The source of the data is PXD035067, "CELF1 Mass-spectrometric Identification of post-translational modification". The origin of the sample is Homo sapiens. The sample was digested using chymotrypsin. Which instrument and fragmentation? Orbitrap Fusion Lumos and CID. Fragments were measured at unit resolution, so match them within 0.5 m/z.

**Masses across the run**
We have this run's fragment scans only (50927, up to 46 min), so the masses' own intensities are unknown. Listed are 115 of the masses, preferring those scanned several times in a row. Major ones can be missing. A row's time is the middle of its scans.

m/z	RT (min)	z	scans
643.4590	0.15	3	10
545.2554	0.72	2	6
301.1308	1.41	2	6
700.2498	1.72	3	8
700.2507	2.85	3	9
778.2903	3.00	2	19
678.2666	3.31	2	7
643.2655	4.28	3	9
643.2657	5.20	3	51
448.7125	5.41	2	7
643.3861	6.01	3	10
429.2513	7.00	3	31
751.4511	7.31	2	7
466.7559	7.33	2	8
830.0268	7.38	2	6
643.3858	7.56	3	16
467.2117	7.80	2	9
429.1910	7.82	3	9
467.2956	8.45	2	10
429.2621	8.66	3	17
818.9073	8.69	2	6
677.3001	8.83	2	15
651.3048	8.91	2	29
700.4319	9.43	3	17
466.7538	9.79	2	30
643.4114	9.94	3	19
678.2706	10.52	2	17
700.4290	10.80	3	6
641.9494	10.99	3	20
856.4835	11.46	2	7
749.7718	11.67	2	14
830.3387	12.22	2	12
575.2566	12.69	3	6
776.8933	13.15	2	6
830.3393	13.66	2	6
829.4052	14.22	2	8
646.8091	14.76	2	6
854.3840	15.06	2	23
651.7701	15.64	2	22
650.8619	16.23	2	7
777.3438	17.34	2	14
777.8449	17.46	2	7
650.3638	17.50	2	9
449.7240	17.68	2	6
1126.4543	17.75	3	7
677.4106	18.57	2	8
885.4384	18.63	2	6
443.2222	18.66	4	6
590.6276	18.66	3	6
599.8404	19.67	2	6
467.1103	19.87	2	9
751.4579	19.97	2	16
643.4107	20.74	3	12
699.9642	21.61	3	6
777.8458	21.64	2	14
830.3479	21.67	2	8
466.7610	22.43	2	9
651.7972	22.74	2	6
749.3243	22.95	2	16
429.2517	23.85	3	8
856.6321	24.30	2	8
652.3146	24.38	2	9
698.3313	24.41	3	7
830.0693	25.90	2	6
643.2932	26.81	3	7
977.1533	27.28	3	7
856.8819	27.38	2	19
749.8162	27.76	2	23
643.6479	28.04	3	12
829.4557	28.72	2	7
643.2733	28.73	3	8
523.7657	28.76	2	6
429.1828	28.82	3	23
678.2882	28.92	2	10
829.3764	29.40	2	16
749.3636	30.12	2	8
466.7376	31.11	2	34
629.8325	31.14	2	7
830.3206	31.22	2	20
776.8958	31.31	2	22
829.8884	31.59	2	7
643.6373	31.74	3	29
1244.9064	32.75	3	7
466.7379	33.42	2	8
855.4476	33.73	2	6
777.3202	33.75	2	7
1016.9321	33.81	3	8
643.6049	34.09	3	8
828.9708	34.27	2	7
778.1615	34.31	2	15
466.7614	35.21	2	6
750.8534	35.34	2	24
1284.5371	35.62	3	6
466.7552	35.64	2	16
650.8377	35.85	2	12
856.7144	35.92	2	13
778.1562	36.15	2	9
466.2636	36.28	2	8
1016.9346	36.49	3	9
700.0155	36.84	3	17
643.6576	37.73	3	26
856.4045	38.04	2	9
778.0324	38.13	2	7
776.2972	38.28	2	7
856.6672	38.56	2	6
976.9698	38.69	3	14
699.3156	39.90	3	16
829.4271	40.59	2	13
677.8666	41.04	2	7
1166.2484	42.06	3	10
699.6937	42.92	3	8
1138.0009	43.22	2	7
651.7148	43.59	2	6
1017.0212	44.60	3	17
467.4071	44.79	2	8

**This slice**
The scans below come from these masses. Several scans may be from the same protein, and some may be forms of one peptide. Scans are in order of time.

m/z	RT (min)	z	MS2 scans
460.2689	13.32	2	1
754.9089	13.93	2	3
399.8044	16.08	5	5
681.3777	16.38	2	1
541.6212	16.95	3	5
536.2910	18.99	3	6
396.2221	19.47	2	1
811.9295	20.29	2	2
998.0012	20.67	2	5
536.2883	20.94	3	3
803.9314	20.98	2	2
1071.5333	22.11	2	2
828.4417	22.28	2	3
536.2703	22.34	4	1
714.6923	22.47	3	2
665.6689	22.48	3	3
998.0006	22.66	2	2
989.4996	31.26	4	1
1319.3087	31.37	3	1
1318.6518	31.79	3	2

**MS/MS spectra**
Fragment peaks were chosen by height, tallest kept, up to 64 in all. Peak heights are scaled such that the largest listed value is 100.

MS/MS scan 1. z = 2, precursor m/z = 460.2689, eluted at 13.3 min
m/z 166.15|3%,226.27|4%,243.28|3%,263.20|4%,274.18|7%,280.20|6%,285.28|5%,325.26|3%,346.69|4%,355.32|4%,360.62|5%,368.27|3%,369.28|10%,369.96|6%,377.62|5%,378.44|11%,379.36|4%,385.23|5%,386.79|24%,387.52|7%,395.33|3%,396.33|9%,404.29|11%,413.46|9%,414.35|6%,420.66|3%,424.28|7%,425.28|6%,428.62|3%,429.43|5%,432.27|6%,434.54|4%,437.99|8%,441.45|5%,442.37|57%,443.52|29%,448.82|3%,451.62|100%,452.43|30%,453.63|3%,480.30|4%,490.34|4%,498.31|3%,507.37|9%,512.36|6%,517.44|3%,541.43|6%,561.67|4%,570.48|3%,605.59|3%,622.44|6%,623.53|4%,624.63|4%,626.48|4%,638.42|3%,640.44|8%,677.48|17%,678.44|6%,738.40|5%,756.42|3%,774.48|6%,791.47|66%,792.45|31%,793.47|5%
Rank 1: KNGIKVNF (0.99)
Interpreted peaks:
  166.15 y1
  226.27 b2-NH3
  243.28 b2
  263.20 y2-NH3
  280.20 y2
  395.33 b4-H2O
  396.33 b4-NH3 or y7++
  413.46 b4
  451.62 parent-H2O++
  490.34 y4-NH3
  507.37 y4
  541.43 b5
  622.44 b6-H2O
  640.44 b6
  677.48 y6
  678.44 y6 iso1
  774.48 y7-NH3
  791.47 y7
  792.45 y7 iso1

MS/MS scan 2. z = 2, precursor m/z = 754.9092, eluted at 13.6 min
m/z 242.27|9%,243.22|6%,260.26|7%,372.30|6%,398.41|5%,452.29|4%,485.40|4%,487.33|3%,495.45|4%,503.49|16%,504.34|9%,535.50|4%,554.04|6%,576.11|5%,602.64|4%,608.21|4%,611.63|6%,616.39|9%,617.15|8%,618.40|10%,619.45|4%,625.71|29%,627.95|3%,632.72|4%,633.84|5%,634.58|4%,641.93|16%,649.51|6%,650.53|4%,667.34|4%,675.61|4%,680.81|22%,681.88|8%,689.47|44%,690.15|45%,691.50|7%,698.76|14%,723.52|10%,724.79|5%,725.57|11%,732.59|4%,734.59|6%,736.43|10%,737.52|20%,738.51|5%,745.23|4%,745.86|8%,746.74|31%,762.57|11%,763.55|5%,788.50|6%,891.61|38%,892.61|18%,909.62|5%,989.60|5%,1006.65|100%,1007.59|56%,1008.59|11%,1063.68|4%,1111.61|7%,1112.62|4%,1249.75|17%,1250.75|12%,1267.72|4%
Rank 1: KIRHNIEDGSVQL (0.99)
Interpreted peaks:
  242.27 b2
  260.26 y2
  398.41 b3
  485.40 y5-H2O
  503.49 y5
  535.50 b4
  618.40 y6
  619.45 y6 iso1
  625.71 b11++ or y11-H2O++
  634.58 y11++
  649.51 b5
  650.53 b5 iso1
  689.47 b12++
  734.59 a6
  745.86 parent-H2O++
  762.57 b6
  763.55 b6 iso1
  891.61 b7
  892.61 b7 iso1
  989.60 b8-NH3
  1006.65 b8
  1007.59 b8 iso1
  1063.68 b9
  1111.61 y10
  1112.62 y10 iso1
  1249.75 b11
  1250.75 b11 iso1
  1267.72 y11

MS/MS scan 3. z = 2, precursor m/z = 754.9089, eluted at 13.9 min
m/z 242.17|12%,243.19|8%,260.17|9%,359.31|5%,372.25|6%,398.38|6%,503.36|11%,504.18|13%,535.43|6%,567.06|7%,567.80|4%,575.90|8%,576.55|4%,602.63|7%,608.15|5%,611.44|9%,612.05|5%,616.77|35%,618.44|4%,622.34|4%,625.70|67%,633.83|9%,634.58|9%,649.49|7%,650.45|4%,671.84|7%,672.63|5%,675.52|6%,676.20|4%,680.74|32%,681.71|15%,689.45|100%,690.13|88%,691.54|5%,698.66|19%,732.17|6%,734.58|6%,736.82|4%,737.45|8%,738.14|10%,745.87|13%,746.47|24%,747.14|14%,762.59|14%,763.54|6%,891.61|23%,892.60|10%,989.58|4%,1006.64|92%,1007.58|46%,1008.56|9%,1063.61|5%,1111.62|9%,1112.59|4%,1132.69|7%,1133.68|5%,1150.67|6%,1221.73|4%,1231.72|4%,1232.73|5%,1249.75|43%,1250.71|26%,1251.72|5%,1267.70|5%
The same precursor as scan 2 and at about the same time. Recurring here: that scan's b11, b12++, y2, y5, y6, y10, y11 and y11++.
Rank 1: KIRHNIEDGSVQL (0.99)
Interpreted peaks:
  242.17 b2 or y2-H2O
  260.17 y2
  359.31 y3
  398.38 b3
  503.36 y5
  535.43 b4
  575.90 b10++
  618.44 y6
  625.70 b11++ or y11-H2O++
  634.58 y11++
  649.49 b5
  650.45 b5 iso1
  689.45 b12++
  734.58 a6
  745.87 parent-H2O++
  762.59 b6
  763.54 b6 iso1
  891.61 b7
  892.60 b7 iso1
  989.58 b8-NH3
  1006.64 b8
  1007.58 b8 iso1
  1063.61 b9
  1111.62 y10
  1112.59 y10 iso1
  1132.69 b10-H2O
  1150.67 b10
  1221.73 a11
  1231.72 b11-H2O
  1232.73 b11-NH3
  1249.75 b11
  1267.70 y11

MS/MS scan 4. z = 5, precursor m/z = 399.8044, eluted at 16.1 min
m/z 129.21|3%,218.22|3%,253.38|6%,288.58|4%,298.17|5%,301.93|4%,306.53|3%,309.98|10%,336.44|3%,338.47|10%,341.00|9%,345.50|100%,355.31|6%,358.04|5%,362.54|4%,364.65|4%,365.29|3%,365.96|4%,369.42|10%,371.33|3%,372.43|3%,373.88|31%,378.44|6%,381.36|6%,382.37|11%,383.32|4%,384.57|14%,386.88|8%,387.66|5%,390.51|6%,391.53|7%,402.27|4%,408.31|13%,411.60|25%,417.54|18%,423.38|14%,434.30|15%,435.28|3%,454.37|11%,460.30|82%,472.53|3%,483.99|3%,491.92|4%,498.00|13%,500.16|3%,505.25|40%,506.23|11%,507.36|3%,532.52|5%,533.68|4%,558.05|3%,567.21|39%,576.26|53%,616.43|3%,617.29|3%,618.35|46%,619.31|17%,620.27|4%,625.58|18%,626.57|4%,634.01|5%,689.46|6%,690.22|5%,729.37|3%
Rank 1: KIRHNIEDGSVQLADHY (0.99)
Interpreted peaks:
  309.98 y5++
  373.88 y6++
  384.57 b10+++
  417.54 b11+++
  423.38 y7++
  434.30 y3
  435.28 y3 iso1
  460.30 b12+++
  498.00 b13+++
  505.25 y4
  506.23 y4 iso1
  576.26 b10++
  618.35 y5
  619.31 y5 iso1
  625.58 b11++

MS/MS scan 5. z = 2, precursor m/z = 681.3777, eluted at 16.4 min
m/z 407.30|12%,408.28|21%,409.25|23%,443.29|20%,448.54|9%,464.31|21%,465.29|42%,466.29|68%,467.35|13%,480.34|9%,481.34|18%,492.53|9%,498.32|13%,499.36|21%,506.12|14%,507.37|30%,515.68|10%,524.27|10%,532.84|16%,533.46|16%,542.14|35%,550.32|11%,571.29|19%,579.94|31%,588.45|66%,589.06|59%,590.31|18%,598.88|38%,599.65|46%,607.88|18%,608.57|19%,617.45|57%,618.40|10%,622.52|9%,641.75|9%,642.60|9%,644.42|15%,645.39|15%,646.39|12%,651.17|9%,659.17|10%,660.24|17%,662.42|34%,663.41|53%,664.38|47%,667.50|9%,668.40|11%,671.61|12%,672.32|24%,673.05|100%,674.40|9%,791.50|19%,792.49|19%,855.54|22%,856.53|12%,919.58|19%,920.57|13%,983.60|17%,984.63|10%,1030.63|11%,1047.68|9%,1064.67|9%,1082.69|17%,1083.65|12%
Against scan 1, this peptide measures about 442.22 Da heavier. Recurring here: scan 1's y4 and y7. Moved by the same mass: scan 1's b4 to 855.54 (b8 here), b5 to 983.60 (b9 here), b6 to 1082.69 (b10 here).
Rank 1: ADKQKNGIKVNF (0.99)
Interpreted peaks:
  443.29 b4
  507.37 y4
  571.29 b5
  588.45 y10++
  598.88 b11++
  667.50 b6-H2O
  668.40 b6-NH3
  791.50 y7
  855.54 b8
  856.53 b8 iso1
  919.58 y8
  920.57 y8 iso1
  983.60 b9
  984.63 b9 iso1
  1030.63 y9-NH3
  1047.68 y9
  1064.67 b10-H2O
  1082.69 b10
  1083.65 b10 iso1

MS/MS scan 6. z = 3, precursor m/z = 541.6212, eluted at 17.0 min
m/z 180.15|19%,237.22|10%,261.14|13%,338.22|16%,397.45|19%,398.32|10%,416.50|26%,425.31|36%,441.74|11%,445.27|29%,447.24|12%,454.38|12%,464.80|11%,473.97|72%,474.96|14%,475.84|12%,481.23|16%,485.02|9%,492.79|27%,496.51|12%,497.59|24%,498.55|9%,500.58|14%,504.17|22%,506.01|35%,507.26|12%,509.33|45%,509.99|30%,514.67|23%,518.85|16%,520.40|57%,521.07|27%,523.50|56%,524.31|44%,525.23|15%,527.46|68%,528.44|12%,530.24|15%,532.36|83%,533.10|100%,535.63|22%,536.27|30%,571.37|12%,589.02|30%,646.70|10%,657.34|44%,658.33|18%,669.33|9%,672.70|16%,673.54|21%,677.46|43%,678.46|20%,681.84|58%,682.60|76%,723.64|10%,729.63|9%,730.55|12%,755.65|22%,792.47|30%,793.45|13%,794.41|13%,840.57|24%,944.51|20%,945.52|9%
Rank 1: IM[Oxidation]ADKQKN[Deamidated]GIKVNF (0.98)
Interpreted peaks:
  261.14 b2
  416.50 b7++
  447.24 b4
  473.97 b8++
  504.17 y13+++
  507.26 y4
  589.02 y10++
  646.70 y11++
  677.46 y6
  678.46 y6 iso1
  681.84 y12++
  729.63 b13++
  755.65 y13++
  792.47 y7
  793.45 y7 iso1

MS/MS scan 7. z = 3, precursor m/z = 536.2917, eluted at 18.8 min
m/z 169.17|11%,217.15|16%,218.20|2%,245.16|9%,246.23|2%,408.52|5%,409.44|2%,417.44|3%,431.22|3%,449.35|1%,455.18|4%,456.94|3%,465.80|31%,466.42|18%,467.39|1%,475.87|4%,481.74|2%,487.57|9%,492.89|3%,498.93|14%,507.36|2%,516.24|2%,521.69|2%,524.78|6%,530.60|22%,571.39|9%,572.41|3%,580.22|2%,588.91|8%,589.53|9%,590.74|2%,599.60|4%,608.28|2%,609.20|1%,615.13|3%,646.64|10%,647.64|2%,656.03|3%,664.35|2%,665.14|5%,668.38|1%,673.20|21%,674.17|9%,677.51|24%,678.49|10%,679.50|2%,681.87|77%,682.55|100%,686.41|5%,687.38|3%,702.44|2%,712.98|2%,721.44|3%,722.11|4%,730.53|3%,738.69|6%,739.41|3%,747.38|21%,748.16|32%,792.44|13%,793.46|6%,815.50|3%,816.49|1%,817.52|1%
Compared with scan 6, the neutral mass is about 15.99 Da lighter. Recurring here: that scan's y4, y6, y7, y10++, y11++ and y12++. Moved by the same mass, divided by the ion's charge: that scan's b2 to 245.16, b4 to 431.22, b7++ to 408.52, b8++ to 465.80, b13++ to 721.44.
Rank 1: IMADKQKN[Deamidated]GIKVNF (0.98)
Interpreted peaks:
  217.15 a2
  245.16 b2
  408.52 b7++
  431.22 b4
  465.80 b8++
  498.93 y13+++
  507.36 y4
  524.78 y9++
  530.60 parent-H2O+++
  588.91 y10++
  615.13 b11++
  646.64 y11++
  664.35 b12++
  677.51 y6
  678.49 y6 iso1
  681.87 y12++
  721.44 b13++
  747.38 y13++
  792.44 y7
  793.46 y7 iso1
  815.50 b7
  816.49 b7 iso1

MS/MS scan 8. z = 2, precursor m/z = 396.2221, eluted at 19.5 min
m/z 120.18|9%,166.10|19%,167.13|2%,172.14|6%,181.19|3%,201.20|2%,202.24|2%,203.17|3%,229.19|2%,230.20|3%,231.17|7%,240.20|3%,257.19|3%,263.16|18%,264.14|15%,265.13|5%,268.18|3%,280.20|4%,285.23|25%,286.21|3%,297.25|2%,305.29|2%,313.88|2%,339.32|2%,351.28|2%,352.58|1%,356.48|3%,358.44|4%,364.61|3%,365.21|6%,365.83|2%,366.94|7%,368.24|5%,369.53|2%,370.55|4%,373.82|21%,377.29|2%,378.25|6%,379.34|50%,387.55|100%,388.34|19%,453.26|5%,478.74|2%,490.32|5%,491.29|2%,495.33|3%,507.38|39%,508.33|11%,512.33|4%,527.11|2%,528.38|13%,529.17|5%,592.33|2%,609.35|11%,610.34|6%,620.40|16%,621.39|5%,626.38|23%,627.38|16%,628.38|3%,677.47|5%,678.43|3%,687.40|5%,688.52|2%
Compared with scan 1, the neutral mass is about 128.09 Da lighter. The peaks in common include scan 1's y1, y2, y4 and y6. Shifted by that mass: that scan's b4 to 285.23 (b3 here), b6 to 512.33 (b5 here).
Rank 1: NGIKVNF (0.99)
Interpreted peaks:
  120.18 imm F
  166.10 y1
  172.14 b2
  257.19 a3
  263.16 y2-NH3
  268.18 b3-NH3
  280.20 y2
  285.23 b3
  379.34 y3
  387.55 parent-H2O++
  490.32 y4-NH3
  491.29 y4-NH3 iso1
  495.33 b5-NH3
  507.38 y4
  508.33 y4 iso1
  512.33 b5
  609.35 b6-NH3
  610.34 b6-NH3 iso1
  620.40 y5
  621.39 y5 iso1
  626.38 b6
  677.47 y6
  678.43 y6 iso1

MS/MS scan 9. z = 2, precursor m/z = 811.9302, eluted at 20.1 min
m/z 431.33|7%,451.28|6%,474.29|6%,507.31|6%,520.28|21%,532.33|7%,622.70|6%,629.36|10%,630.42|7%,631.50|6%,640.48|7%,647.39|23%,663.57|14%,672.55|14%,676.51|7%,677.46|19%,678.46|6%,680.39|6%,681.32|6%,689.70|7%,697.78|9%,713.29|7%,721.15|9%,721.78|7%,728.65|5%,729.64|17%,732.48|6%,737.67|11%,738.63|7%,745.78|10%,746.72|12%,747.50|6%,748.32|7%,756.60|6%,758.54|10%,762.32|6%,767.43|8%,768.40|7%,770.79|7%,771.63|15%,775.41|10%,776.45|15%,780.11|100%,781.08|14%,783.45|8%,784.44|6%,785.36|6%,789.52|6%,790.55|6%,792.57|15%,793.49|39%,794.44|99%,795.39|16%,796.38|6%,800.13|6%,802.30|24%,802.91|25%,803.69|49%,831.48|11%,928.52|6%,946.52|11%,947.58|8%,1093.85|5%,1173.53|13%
Rank 1: IM[Oxidation]ADKQKN[Deamidated]GIKVNF (0.40)
Interpreted peaks:
  507.31 y4
  672.55 b12++
  677.46 y6
  678.46 y6 iso1
  729.64 b13++
  775.41 y7-NH3
  792.57 y7
  802.91 parent-H2O++
  831.48 b7
  928.52 b8-H2O
  946.52 b8
  947.58 b8 iso1

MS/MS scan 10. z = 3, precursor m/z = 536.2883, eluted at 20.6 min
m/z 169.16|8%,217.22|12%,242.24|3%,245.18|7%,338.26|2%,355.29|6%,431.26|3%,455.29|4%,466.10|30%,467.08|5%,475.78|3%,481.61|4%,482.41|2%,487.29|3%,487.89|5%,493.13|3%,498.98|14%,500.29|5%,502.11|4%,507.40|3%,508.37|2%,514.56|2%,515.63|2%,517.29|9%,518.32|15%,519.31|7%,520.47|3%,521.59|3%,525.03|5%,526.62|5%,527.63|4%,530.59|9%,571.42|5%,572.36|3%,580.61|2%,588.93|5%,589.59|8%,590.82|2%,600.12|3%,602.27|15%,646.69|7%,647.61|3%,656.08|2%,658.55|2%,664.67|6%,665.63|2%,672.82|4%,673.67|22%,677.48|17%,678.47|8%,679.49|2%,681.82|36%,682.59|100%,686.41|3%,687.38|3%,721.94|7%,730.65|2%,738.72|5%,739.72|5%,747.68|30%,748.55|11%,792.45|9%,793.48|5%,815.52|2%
Same precursor as scan 7, but 2 min later. The peaks in common include that scan's b8++, y4, y6, y7, y10++, y12++, y13++ and y13+++.
Rank 1: IMADKQKN[Deamidated]GIKVNF (0.95)
Interpreted peaks:
  217.22 a2
  245.18 b2
  431.26 b4
  466.10 b8++
  498.98 y13+++
  507.40 y4
  530.59 parent-H2O+++
  588.93 y10++
  602.27 y5-H2O
  677.48 y6
  678.47 y6 iso1
  681.82 y12++
  687.38 b6
  747.68 y13++
  792.45 y7
  793.48 y7 iso1
  815.52 b7

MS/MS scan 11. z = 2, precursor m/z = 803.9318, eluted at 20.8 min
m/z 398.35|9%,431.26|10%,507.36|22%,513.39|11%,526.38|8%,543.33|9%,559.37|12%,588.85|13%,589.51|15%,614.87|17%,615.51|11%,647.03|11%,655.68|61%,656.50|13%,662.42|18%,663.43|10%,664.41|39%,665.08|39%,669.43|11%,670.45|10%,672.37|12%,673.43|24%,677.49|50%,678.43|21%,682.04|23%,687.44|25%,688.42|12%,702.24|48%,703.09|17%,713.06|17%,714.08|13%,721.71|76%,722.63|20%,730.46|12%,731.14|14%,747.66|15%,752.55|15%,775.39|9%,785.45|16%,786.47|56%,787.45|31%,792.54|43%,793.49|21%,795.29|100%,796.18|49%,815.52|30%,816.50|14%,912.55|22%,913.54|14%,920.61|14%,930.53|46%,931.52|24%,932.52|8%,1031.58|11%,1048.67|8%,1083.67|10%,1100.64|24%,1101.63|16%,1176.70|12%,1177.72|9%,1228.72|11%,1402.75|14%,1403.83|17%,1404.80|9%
The same neutral mass as scan 7, in a different charge state, but 2 min later. The peaks in common include that scan's b7, b12++, b13++, y4, y6, y7, y12++ and y13++.
Rank 1: IMADKQKN[Deamidated]GIKVNF (0.99)
Interpreted peaks:
  431.26 b4
  507.36 y4
  559.37 b5
  664.41 b12++
  669.43 b6-H2O
  677.49 y6
  678.43 y6 iso1
  682.04 y12++
  687.44 b6
  688.42 b6 iso1
  721.71 b13++
  747.66 y13++
  792.54 y7
  793.49 y7 iso1
  795.29 parent-H2O++
  815.52 b7
  816.50 b7 iso1
  912.55 b8-H2O
  920.61 y8
  930.53 b8
  931.52 b8 iso1
  1031.58 y9-NH3
  1048.67 y9
  1083.67 b10-NH3
  1100.64 b10
  1101.63 b10 iso1
  1176.70 y10
  1177.72 y10 iso1
  1228.72 b11

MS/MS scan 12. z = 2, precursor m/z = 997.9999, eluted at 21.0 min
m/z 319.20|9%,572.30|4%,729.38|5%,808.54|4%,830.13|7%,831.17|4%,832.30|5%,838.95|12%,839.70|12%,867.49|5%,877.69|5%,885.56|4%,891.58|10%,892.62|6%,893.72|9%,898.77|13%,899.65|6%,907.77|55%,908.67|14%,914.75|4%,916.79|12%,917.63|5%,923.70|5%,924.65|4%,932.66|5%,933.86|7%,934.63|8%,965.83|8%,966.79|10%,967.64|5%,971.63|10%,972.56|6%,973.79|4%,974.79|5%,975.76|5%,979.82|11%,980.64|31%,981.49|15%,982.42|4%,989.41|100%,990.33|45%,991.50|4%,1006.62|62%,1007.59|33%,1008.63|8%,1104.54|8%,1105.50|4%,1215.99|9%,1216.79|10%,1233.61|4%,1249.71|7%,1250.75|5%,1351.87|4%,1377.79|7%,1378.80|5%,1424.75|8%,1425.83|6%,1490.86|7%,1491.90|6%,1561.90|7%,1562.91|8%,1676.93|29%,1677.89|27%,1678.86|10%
Relative to scan 2, this peptide measures about 486.18 Da heavier. The peaks in common include that scan's b7, b8 and b11. Moved by the same mass, divided by the ion's charge: that scan's y6 to 1104.54 (y10 here), y11++ to 877.69 (y15++ here).
Rank 1: KIRHNIEDGSVQLADHY (0.99)
Interpreted peaks:
  319.20 y2
  729.38 y6-NH3
  838.95 b15++
  877.69 y15++
  891.58 b7
  892.62 b7 iso1
  907.77 b16++
  1006.62 b8
  1007.59 b8 iso1
  1104.54 y10
  1105.50 y10 iso1
  1233.61 y11
  1249.71 b11
  1250.75 b11 iso1
  1377.79 b12
  1378.80 b12 iso1
  1490.86 b13
  1491.90 b13 iso1
  1561.90 b14
  1562.91 b14 iso1
  1676.93 b15
  1677.89 b15 iso1

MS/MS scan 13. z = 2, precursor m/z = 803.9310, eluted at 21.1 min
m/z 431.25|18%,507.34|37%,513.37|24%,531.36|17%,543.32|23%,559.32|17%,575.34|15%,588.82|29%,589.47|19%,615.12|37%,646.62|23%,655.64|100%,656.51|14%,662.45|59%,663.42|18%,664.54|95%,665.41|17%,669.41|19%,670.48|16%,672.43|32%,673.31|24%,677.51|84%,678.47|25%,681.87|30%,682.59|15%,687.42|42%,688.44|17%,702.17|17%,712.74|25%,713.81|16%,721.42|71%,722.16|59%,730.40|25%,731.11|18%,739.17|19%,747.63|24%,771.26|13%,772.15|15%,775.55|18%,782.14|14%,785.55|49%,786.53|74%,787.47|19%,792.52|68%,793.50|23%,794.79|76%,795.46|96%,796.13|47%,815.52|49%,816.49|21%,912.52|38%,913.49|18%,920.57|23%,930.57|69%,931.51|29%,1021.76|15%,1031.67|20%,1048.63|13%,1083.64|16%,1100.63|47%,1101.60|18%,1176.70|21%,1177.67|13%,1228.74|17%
Same precursor as scan 11 and at about the same time. Recurring here: that scan's y4, y6, y7, y8, y9, y10, y12++ and y13++.
Rank 1: IMADKQKN[Deamidated]GIKVNF (0.99)
Interpreted peaks:
  431.25 b4
  507.34 y4
  531.36 a5
  559.32 b5
  615.12 b11++
  646.62 y11++
  664.54 b12++
  669.41 b6-H2O
  677.51 y6
  678.47 y6 iso1
  681.87 y12++
  687.42 b6
  688.44 b6 iso1
  721.42 b13++
  747.63 y13++
  792.52 y7
  793.50 y7 iso1
  794.79 parent-H2O++
  815.52 b7
  816.49 b7 iso1
  912.52 b8-H2O
  920.57 y8
  930.57 b8
  931.51 b8 iso1
  1031.67 y9-NH3
  1048.63 y9
  1083.64 b10-NH3
  1100.63 b10
  1101.60 b10 iso1
  1176.70 y10
  1177.67 y10 iso1
  1228.74 b11

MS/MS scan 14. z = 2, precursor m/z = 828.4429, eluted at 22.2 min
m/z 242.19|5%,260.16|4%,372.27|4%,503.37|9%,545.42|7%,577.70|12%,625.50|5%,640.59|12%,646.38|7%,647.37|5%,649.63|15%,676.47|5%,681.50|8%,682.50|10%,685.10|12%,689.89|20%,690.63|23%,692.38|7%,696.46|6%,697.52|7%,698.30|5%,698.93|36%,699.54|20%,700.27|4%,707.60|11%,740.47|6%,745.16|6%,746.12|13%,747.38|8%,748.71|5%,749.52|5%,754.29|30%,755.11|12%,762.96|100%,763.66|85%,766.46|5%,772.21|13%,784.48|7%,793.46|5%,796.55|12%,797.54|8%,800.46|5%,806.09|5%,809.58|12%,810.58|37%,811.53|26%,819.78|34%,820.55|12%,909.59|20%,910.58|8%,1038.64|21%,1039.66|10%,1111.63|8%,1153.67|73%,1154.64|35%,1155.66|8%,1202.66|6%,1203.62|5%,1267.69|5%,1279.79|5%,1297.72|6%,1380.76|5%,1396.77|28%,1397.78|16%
Compared with scan 2, the neutral mass is about 147.07 Da heavier. Shared peaks include that scan's y2, y5, y10 and y11. Moved by the same mass: scan 2's b3 to 545.42 (b4 here), b4 to 682.50 (b5 here), b5 to 796.55 (b6 here), b6 to 909.59 (b7 here), b7 to 1038.64 (b8 here).
Rank 1: FKIRHNIEDGSVQL (0.99)
Interpreted peaks:
  242.19 y2-H2O
  260.16 y2
  372.27 b3-NH3
  503.37 y5
  545.42 b4
  577.70 b9++
  649.63 b11++
  682.50 b5
  698.93 b12++
  746.12 y13-H2O++
  747.38 y7
  762.96 b13++
  796.55 b6
  819.78 parent-H2O++
  909.59 b7
  910.58 b7 iso1
  1038.64 b8
  1039.66 b8 iso1
  1111.63 y10
  1153.67 b9
  1154.64 b9 iso1
  1267.69 y11
  1279.79 b11-H2O
  1297.72 b11
  1380.76 y12
  1396.77 b12
  1397.78 b12 iso1

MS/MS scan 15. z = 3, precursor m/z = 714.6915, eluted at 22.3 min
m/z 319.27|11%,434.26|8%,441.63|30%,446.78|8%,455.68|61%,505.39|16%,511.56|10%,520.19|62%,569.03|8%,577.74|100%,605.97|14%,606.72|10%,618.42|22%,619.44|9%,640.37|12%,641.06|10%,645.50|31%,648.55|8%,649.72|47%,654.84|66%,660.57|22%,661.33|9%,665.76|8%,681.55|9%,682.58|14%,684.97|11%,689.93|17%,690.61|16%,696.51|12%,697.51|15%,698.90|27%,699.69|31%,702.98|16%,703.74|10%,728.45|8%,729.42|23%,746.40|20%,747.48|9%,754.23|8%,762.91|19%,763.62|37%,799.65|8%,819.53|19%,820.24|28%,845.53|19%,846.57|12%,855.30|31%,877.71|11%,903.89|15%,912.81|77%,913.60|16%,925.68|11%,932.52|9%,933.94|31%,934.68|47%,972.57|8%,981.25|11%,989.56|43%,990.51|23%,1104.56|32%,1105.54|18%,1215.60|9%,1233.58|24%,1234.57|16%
Relative to scan 4, the neutral mass is about 147.07 Da heavier. The peaks in common include that scan's y3, y4 and y5. Moved by the same mass, divided by the ion's charge: scan 4's b10++ to 649.72 (b11++ here), b11++ to 698.90 (b12++ here).
Rank 1: FKIRHNIEDGSVQLADHY (0.99)
Interpreted peaks:
  319.27 y2
  434.26 y3
  455.68 b7++
  505.39 y4
  520.19 b8++
  577.74 b9++
  605.97 b10++
  618.42 y5
  619.44 y5 iso1
  640.37 b11-H2O++
  649.72 b11++
  682.58 b5
  689.93 b12-H2O++
  698.90 b12++
  729.42 y6-NH3
  746.40 y6
  747.48 y6 iso1
  754.23 b13-H2O++
  762.91 b13++
  799.65 y14++
  819.53 b14++
  845.53 y7
  846.57 y7 iso1
  855.30 b15++
  877.71 y15++
  912.81 b16++
  932.52 y8
  933.94 y16++
  981.25 b17++
  989.56 y9
  990.51 y9 iso1
  1104.56 y10
  1105.54 y10 iso1
  1215.60 y11-H2O
  1233.58 y11
  1234.57 y11 iso1

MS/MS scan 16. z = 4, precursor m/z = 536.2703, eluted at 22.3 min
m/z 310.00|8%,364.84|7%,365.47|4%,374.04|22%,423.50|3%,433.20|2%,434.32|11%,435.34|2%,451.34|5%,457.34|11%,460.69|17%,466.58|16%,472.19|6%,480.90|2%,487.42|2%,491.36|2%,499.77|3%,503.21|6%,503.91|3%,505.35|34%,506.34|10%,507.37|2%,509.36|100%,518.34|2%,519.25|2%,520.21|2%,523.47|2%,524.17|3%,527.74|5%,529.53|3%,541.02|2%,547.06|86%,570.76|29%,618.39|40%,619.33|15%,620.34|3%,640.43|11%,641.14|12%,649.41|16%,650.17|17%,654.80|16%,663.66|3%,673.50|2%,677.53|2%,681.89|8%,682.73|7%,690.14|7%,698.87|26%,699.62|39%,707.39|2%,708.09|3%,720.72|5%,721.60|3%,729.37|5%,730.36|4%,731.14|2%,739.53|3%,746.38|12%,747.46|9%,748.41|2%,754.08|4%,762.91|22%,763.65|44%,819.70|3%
Same neutral mass as scan 15, in a different charge state and at about the same time. Shared peaks include that scan's b11++, b12++, b13++, y3, y4, y5 and y6.
Rank 1: FKIRHNIEDGSVQLADHY (0.99)
Interpreted peaks:
  310.00 y5++
  374.04 y6++
  434.32 y3
  435.34 y3 iso1
  505.35 y4
  506.34 y4 iso1
  509.36 b13+++
  547.06 b14+++
  570.76 b15+++
  618.39 y5
  619.33 y5 iso1
  640.43 b11-H2O++
  649.41 b11++
  698.87 b12++
  746.38 y6
  762.91 b13++

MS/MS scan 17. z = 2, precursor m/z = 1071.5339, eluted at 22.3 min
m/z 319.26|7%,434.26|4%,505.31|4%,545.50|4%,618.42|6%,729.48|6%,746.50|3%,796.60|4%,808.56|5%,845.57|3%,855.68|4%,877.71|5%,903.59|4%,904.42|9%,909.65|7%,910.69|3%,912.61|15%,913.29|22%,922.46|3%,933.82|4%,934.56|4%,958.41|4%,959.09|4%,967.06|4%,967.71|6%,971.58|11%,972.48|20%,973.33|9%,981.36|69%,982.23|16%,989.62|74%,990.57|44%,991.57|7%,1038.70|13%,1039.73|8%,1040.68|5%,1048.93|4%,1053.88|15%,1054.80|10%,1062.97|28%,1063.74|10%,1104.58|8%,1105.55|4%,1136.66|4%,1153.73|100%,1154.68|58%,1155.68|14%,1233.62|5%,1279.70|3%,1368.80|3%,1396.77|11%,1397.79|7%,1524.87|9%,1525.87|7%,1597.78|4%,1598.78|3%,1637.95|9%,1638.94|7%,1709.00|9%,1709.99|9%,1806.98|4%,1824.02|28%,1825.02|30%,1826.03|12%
The same neutral mass as scan 15, in a different charge state and at about the same time. The peaks in common include that scan's y4, y5, y6, y7, y9, y10, y11 and y15++.
Rank 1: FKIRHNIEDGSVQLADHY (0.99)
Interpreted peaks:
  319.26 y2
  434.26 y3
  505.31 y4
  545.50 b4
  618.42 y5
  729.48 y6-NH3
  746.50 y6
  796.60 b6
  845.57 y7
  877.71 y15++
  909.65 b7
  910.69 b7 iso1
  912.61 b16++
  971.58 y9-H2O
  972.48 y9-NH3
  973.33 y9-NH3 iso1
  981.36 b17++
  989.62 y9
  990.57 y9 iso1
  1038.70 b8
  1039.73 b8 iso1
  1104.58 y10
  1105.55 y10 iso1
  1136.66 b9-NH3
  1153.73 b9
  1154.68 b9 iso1
  1233.62 y11
  1279.70 b11-H2O
  1368.80 a12
  1396.77 b12
  1397.79 b12 iso1
  1524.87 b13
  1525.87 b13 iso1
  1597.78 y14
  1598.78 y14 iso1
  1637.95 b14
  1638.94 b14 iso1
  1709.00 b15
  1709.99 b15 iso1
  1806.98 b16-NH3
  1824.02 b16
  1825.02 b16 iso1

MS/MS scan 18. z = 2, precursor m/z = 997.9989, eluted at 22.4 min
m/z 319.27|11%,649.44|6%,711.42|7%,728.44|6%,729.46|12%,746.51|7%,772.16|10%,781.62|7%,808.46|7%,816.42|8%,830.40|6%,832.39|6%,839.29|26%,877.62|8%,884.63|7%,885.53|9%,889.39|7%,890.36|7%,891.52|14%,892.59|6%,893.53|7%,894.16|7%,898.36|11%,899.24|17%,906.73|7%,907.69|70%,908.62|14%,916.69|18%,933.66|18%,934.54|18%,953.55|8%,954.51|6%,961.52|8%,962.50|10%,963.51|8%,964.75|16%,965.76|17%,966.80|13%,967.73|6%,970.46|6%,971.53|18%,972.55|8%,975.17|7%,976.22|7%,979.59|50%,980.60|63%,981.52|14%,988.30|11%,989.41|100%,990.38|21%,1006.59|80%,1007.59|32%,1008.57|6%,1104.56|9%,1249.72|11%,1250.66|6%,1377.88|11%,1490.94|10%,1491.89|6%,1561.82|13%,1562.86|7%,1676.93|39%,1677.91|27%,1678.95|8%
Same precursor as scan 12. Shared peaks include scan 12's b12, b13, b14, b15, b16++, y2, y10 and y15++.
Rank 1: KIRHNIEDGSVQLADHY (0.99)
Interpreted peaks:
  319.27 y2
  649.44 b5
  728.44 y6-H2O
  746.51 y6
  781.62 b14++
  877.62 y15++
  891.52 b7
  892.59 b7 iso1
  907.69 b16++
  971.53 y9-H2O
  1006.59 b8
  1007.59 b8 iso1
  1104.56 y10
  1249.72 b11
  1250.66 b11 iso1
  1377.88 b12
  1490.94 b13
  1491.89 b13 iso1
  1561.82 b14
  1562.86 b14 iso1
  1676.93 b15
  1677.91 b15 iso1

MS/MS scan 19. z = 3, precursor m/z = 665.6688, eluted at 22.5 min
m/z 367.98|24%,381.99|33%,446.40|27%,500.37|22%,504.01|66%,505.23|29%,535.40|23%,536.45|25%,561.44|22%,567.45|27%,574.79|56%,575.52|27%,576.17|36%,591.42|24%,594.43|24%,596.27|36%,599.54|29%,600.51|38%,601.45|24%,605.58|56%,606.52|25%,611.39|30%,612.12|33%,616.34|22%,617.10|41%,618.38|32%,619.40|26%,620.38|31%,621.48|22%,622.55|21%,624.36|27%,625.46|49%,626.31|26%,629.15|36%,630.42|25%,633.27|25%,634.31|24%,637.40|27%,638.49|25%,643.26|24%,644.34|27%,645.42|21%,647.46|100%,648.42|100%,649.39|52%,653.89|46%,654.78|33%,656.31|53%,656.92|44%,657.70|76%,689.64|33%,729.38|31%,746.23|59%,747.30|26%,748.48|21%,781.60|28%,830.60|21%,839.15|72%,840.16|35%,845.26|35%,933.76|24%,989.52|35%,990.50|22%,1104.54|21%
The same neutral mass as scan 4, in a different charge state, but 6 min later. Shared peaks include that scan's b10++, b11++ and y5.
Rank 1: KIRHNIEDGSVQLADHY (0.99)
Interpreted peaks:
  381.99 b6++
  446.40 b7++
  504.01 b8++
  535.40 b4
  576.17 b10++
  605.58 b16+++
  616.34 b11-H2O++
  618.38 y5
  625.46 b11++
  689.64 b12++
  746.23 y6
  747.30 y6 iso1
  781.60 b14++
  839.15 b15++
  845.26 y7
  989.52 y9
  990.50 y9 iso1
  1104.54 y10

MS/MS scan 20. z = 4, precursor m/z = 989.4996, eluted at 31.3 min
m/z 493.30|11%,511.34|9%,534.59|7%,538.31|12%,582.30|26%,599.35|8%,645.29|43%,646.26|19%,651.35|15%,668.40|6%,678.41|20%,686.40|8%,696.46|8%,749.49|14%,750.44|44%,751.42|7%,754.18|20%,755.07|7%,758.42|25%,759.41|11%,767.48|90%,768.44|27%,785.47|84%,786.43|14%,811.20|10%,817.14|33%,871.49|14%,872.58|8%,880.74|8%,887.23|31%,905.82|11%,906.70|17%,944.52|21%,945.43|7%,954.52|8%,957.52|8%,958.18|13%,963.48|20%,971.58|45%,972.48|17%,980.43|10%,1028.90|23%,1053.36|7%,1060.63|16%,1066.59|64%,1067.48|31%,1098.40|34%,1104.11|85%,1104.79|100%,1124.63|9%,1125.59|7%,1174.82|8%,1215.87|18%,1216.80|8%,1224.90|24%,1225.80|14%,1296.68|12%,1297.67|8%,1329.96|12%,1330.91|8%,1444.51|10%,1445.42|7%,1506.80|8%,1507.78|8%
Rank 1: KIRHNIEDGSVQLADHYQQNTPIGDGPVLLPDNHY with an M+1 precursor (0.55); else KIRHN[Deamidated]IEDGSVQLADHYQQNTPIGDGPVLLPDNHY (0.15); else KIRHNIEDGSVQLADHYQQN[Deamidated]TPIGDGPVLLPDNHY (0.10)
A deamidated peptide is hard to tell from a heavier isotope of the unmodified one.
Interpreted peaks (best match):
  534.59 y9++
  645.29 y5
  646.26 y5 iso1
  754.18 y14++ or y20-H2O+++
  758.42 y6
  759.41 y6 iso1
  817.14 b21+++
  871.49 y7
  872.58 y7 iso1
  887.23 b23+++
  963.48 b26+++
  1053.36 b18++
  1066.59 b29+++
  1104.11 b30+++
  1124.63 y10
  1125.59 y10 iso1
  1215.87 b21-H2O++
  1224.90 b21++
  1296.68 y12
  1297.67 y12 iso1
  1329.96 b23++
  1444.51 b26++
  1506.80 y14
  1507.78 y14 iso1

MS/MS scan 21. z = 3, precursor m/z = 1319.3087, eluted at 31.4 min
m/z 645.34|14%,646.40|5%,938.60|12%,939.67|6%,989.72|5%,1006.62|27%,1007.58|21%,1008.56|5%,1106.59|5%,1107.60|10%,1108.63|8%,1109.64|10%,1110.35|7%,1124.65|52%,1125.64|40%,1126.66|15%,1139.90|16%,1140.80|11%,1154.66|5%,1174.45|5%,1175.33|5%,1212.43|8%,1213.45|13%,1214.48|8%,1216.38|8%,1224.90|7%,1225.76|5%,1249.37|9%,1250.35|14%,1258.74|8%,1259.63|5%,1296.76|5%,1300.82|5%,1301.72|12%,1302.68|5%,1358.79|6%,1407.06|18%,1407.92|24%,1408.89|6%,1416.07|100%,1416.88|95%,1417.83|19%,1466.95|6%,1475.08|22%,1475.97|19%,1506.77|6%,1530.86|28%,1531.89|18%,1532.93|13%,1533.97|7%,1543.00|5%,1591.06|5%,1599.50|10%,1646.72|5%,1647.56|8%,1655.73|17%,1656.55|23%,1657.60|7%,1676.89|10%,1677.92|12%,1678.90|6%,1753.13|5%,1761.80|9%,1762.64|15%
Rank 1: KIRHN[Deamidated]IEDGSVQLADHYQQNTPIGDGPVLLPDNHY with an M+1 precursor (0.60); else KIRHN[Deamidated]IEDGSVQLADHYQQN[Deamidated]TPIGDGPVLLPDNHY (0.15)
Interpreted peaks (best match):
  645.34 y5
  646.40 y5 iso1
  1106.59 y10-H2O
  1107.60 y10-NH3
  1108.63 y10-NH3 iso1
  1124.65 y10
  1125.64 y10 iso1
  1139.90 y20++
  1258.74 b34+++
  1296.76 y12
  1358.79 b24++
  1416.07 b25++
  1475.08 y27++
  1506.77 y14
  1543.00 b28++
  1599.50 b29++
  1655.73 b30++
  1677.92 b15
  1678.90 b15 iso1
  1753.13 b32-H2O++
  1761.80 b32++

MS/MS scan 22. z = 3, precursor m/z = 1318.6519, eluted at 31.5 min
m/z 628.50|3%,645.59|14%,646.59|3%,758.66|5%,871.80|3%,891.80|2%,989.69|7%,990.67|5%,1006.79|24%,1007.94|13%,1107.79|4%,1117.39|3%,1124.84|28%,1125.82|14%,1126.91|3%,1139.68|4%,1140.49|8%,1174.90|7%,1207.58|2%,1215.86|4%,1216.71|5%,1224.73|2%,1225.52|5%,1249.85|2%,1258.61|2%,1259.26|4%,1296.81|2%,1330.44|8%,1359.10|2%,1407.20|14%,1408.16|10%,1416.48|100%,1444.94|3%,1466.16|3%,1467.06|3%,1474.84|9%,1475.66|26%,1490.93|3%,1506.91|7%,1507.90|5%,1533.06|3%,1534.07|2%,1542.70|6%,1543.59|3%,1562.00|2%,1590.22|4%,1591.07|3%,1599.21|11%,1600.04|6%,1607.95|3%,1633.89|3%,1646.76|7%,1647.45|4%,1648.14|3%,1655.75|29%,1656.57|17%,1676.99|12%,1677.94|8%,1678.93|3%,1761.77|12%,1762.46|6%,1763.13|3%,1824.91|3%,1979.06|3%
Against scan 12, the neutral mass is about 1958.95 Da heavier. Recurring here: scan 12's b7, b8, b11, b13, b14 and b15.
Rank 1: KIRHNIEDGSVQLADHYQQNTPIGDGPVLLPDNHY (0.90)
Interpreted peaks:
  628.50 y5-NH3
  645.59 y5
  646.59 y5 iso1
  758.66 y6
  871.80 y7
  891.80 b7
  1006.79 b8
  1007.94 b8 iso1
  1107.79 y10-NH3
  1117.39 b19++
  1124.84 y10
  1125.82 y10 iso1
  1139.68 y20++
  1215.86 b21-H2O++
  1249.85 b11
  1296.81 y12
  1474.84 y27++
  1490.93 b13
  1506.91 y14
  1507.90 y14 iso1
  1542.70 b28++
  1562.00 b14
  1599.21 b29++
  1607.95 y15
  1655.75 b30++
  1676.99 b15
  1677.94 b15 iso1
  1761.77 b32++

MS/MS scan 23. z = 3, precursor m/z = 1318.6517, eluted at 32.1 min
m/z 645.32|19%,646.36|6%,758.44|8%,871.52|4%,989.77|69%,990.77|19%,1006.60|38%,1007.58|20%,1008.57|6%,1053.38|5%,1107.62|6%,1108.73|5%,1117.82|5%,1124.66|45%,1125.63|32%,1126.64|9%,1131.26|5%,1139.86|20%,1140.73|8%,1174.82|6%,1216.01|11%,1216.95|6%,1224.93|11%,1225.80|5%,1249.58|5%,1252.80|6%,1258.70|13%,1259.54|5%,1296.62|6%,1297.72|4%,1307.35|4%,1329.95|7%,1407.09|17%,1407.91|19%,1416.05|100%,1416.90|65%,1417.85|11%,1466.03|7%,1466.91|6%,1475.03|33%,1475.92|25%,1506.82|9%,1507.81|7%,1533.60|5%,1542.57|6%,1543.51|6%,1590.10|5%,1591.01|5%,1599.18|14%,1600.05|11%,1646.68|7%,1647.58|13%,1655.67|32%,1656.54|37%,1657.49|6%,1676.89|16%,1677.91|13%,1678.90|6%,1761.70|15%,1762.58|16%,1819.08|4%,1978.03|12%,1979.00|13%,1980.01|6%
The same precursor as scan 22. Recurring here: that scan's y5, y6, y7, y10, y12, y14, y20++ and y27++.
Rank 1: KIRHNIEDGSVQLADHYQQNTPIGDGPVLLPDNHY (0.90)
Interpreted peaks:
  645.32 y5
  646.36 y5 iso1
  758.44 y6
  871.52 y7
  989.77 y18++
  1006.60 b8
  1007.58 b8 iso1
  1107.62 y10-NH3
  1108.73 y10-NH3 iso1
  1124.66 y10
  1125.63 y10 iso1
  1139.86 y20++
  1224.93 b21++
  1249.58 b11
  1258.70 b34+++
  1296.62 y12
  1297.72 y12 iso1
  1329.95 b23++
  1407.09 b25-H2O++ or b25-NH3++
  1416.05 b25++
  1475.03 y27++
  1506.82 y14
  1507.81 y14 iso1
  1542.57 b28++
  1599.18 b29++
  1655.67 b30++
  1676.89 b15
  1677.91 b15 iso1
  1761.70 b32++
  1978.03 y18
  1979.00 y18 iso1

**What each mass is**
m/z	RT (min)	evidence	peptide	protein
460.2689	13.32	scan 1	KNGIKVNF	GFP
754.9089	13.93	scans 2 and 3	KIRHNIEDGSVQL	GFP
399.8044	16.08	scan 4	KIRHNIEDGSVQLADHY	GFP
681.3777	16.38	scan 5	ADKQKNGIKVNF	GFP
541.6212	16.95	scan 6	IM[Oxidation]ADKQKN[Deamidated]GIKVNF	GFP
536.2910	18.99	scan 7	IMADKQKN[Deamidated]GIKVNF	GFP
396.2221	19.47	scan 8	NGIKVNF	GFP
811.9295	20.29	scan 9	IM[Oxidation]ADKQKN[Deamidated]GIKVNF (only a guess)	GFP, if the peptide is right
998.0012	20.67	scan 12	KIRHNIEDGSVQLADHY	GFP
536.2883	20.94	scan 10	IMADKQKN[Deamidated]GIKVNF	GFP
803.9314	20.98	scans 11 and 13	IMADKQKN[Deamidated]GIKVNF	GFP
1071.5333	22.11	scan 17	FKIRHNIEDGSVQLADHY	GFP
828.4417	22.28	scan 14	FKIRHNIEDGSVQL	GFP
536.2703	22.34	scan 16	FKIRHNIEDGSVQLADHY	GFP
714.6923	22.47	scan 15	FKIRHNIEDGSVQLADHY	GFP
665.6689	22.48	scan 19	KIRHNIEDGSVQLADHY	GFP
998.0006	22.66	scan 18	KIRHNIEDGSVQLADHY	GFP
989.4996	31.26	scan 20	KIRHNIEDGSVQLADHYQQNTPIGDGPVLLPDNHY with an M+1 precursor (uncertain)	GFP, if the peptide is right
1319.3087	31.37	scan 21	KIRHN[Deamidated]IEDGSVQLADHYQQNTPIGDGPVLLPDNHY with an M+1 precursor (uncertain)	GFP, if the peptide is right
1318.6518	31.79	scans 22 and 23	KIRHNIEDGSVQLADHYQQNTPIGDGPVLLPDNHY	GFP

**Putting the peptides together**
- Scans 1, 2, 3, 4, 5, 6, 7, 8, 10, 11, 12, 13, 14, 15, 16, 17, 18, 19, 22 and 23: 9 peptides of Green fluorescent protein (GFP, P42212, Aequorea victoria). These scans cover residues 152-200 of its 238 residues. Scans 9, 20 and 21 may belong here too.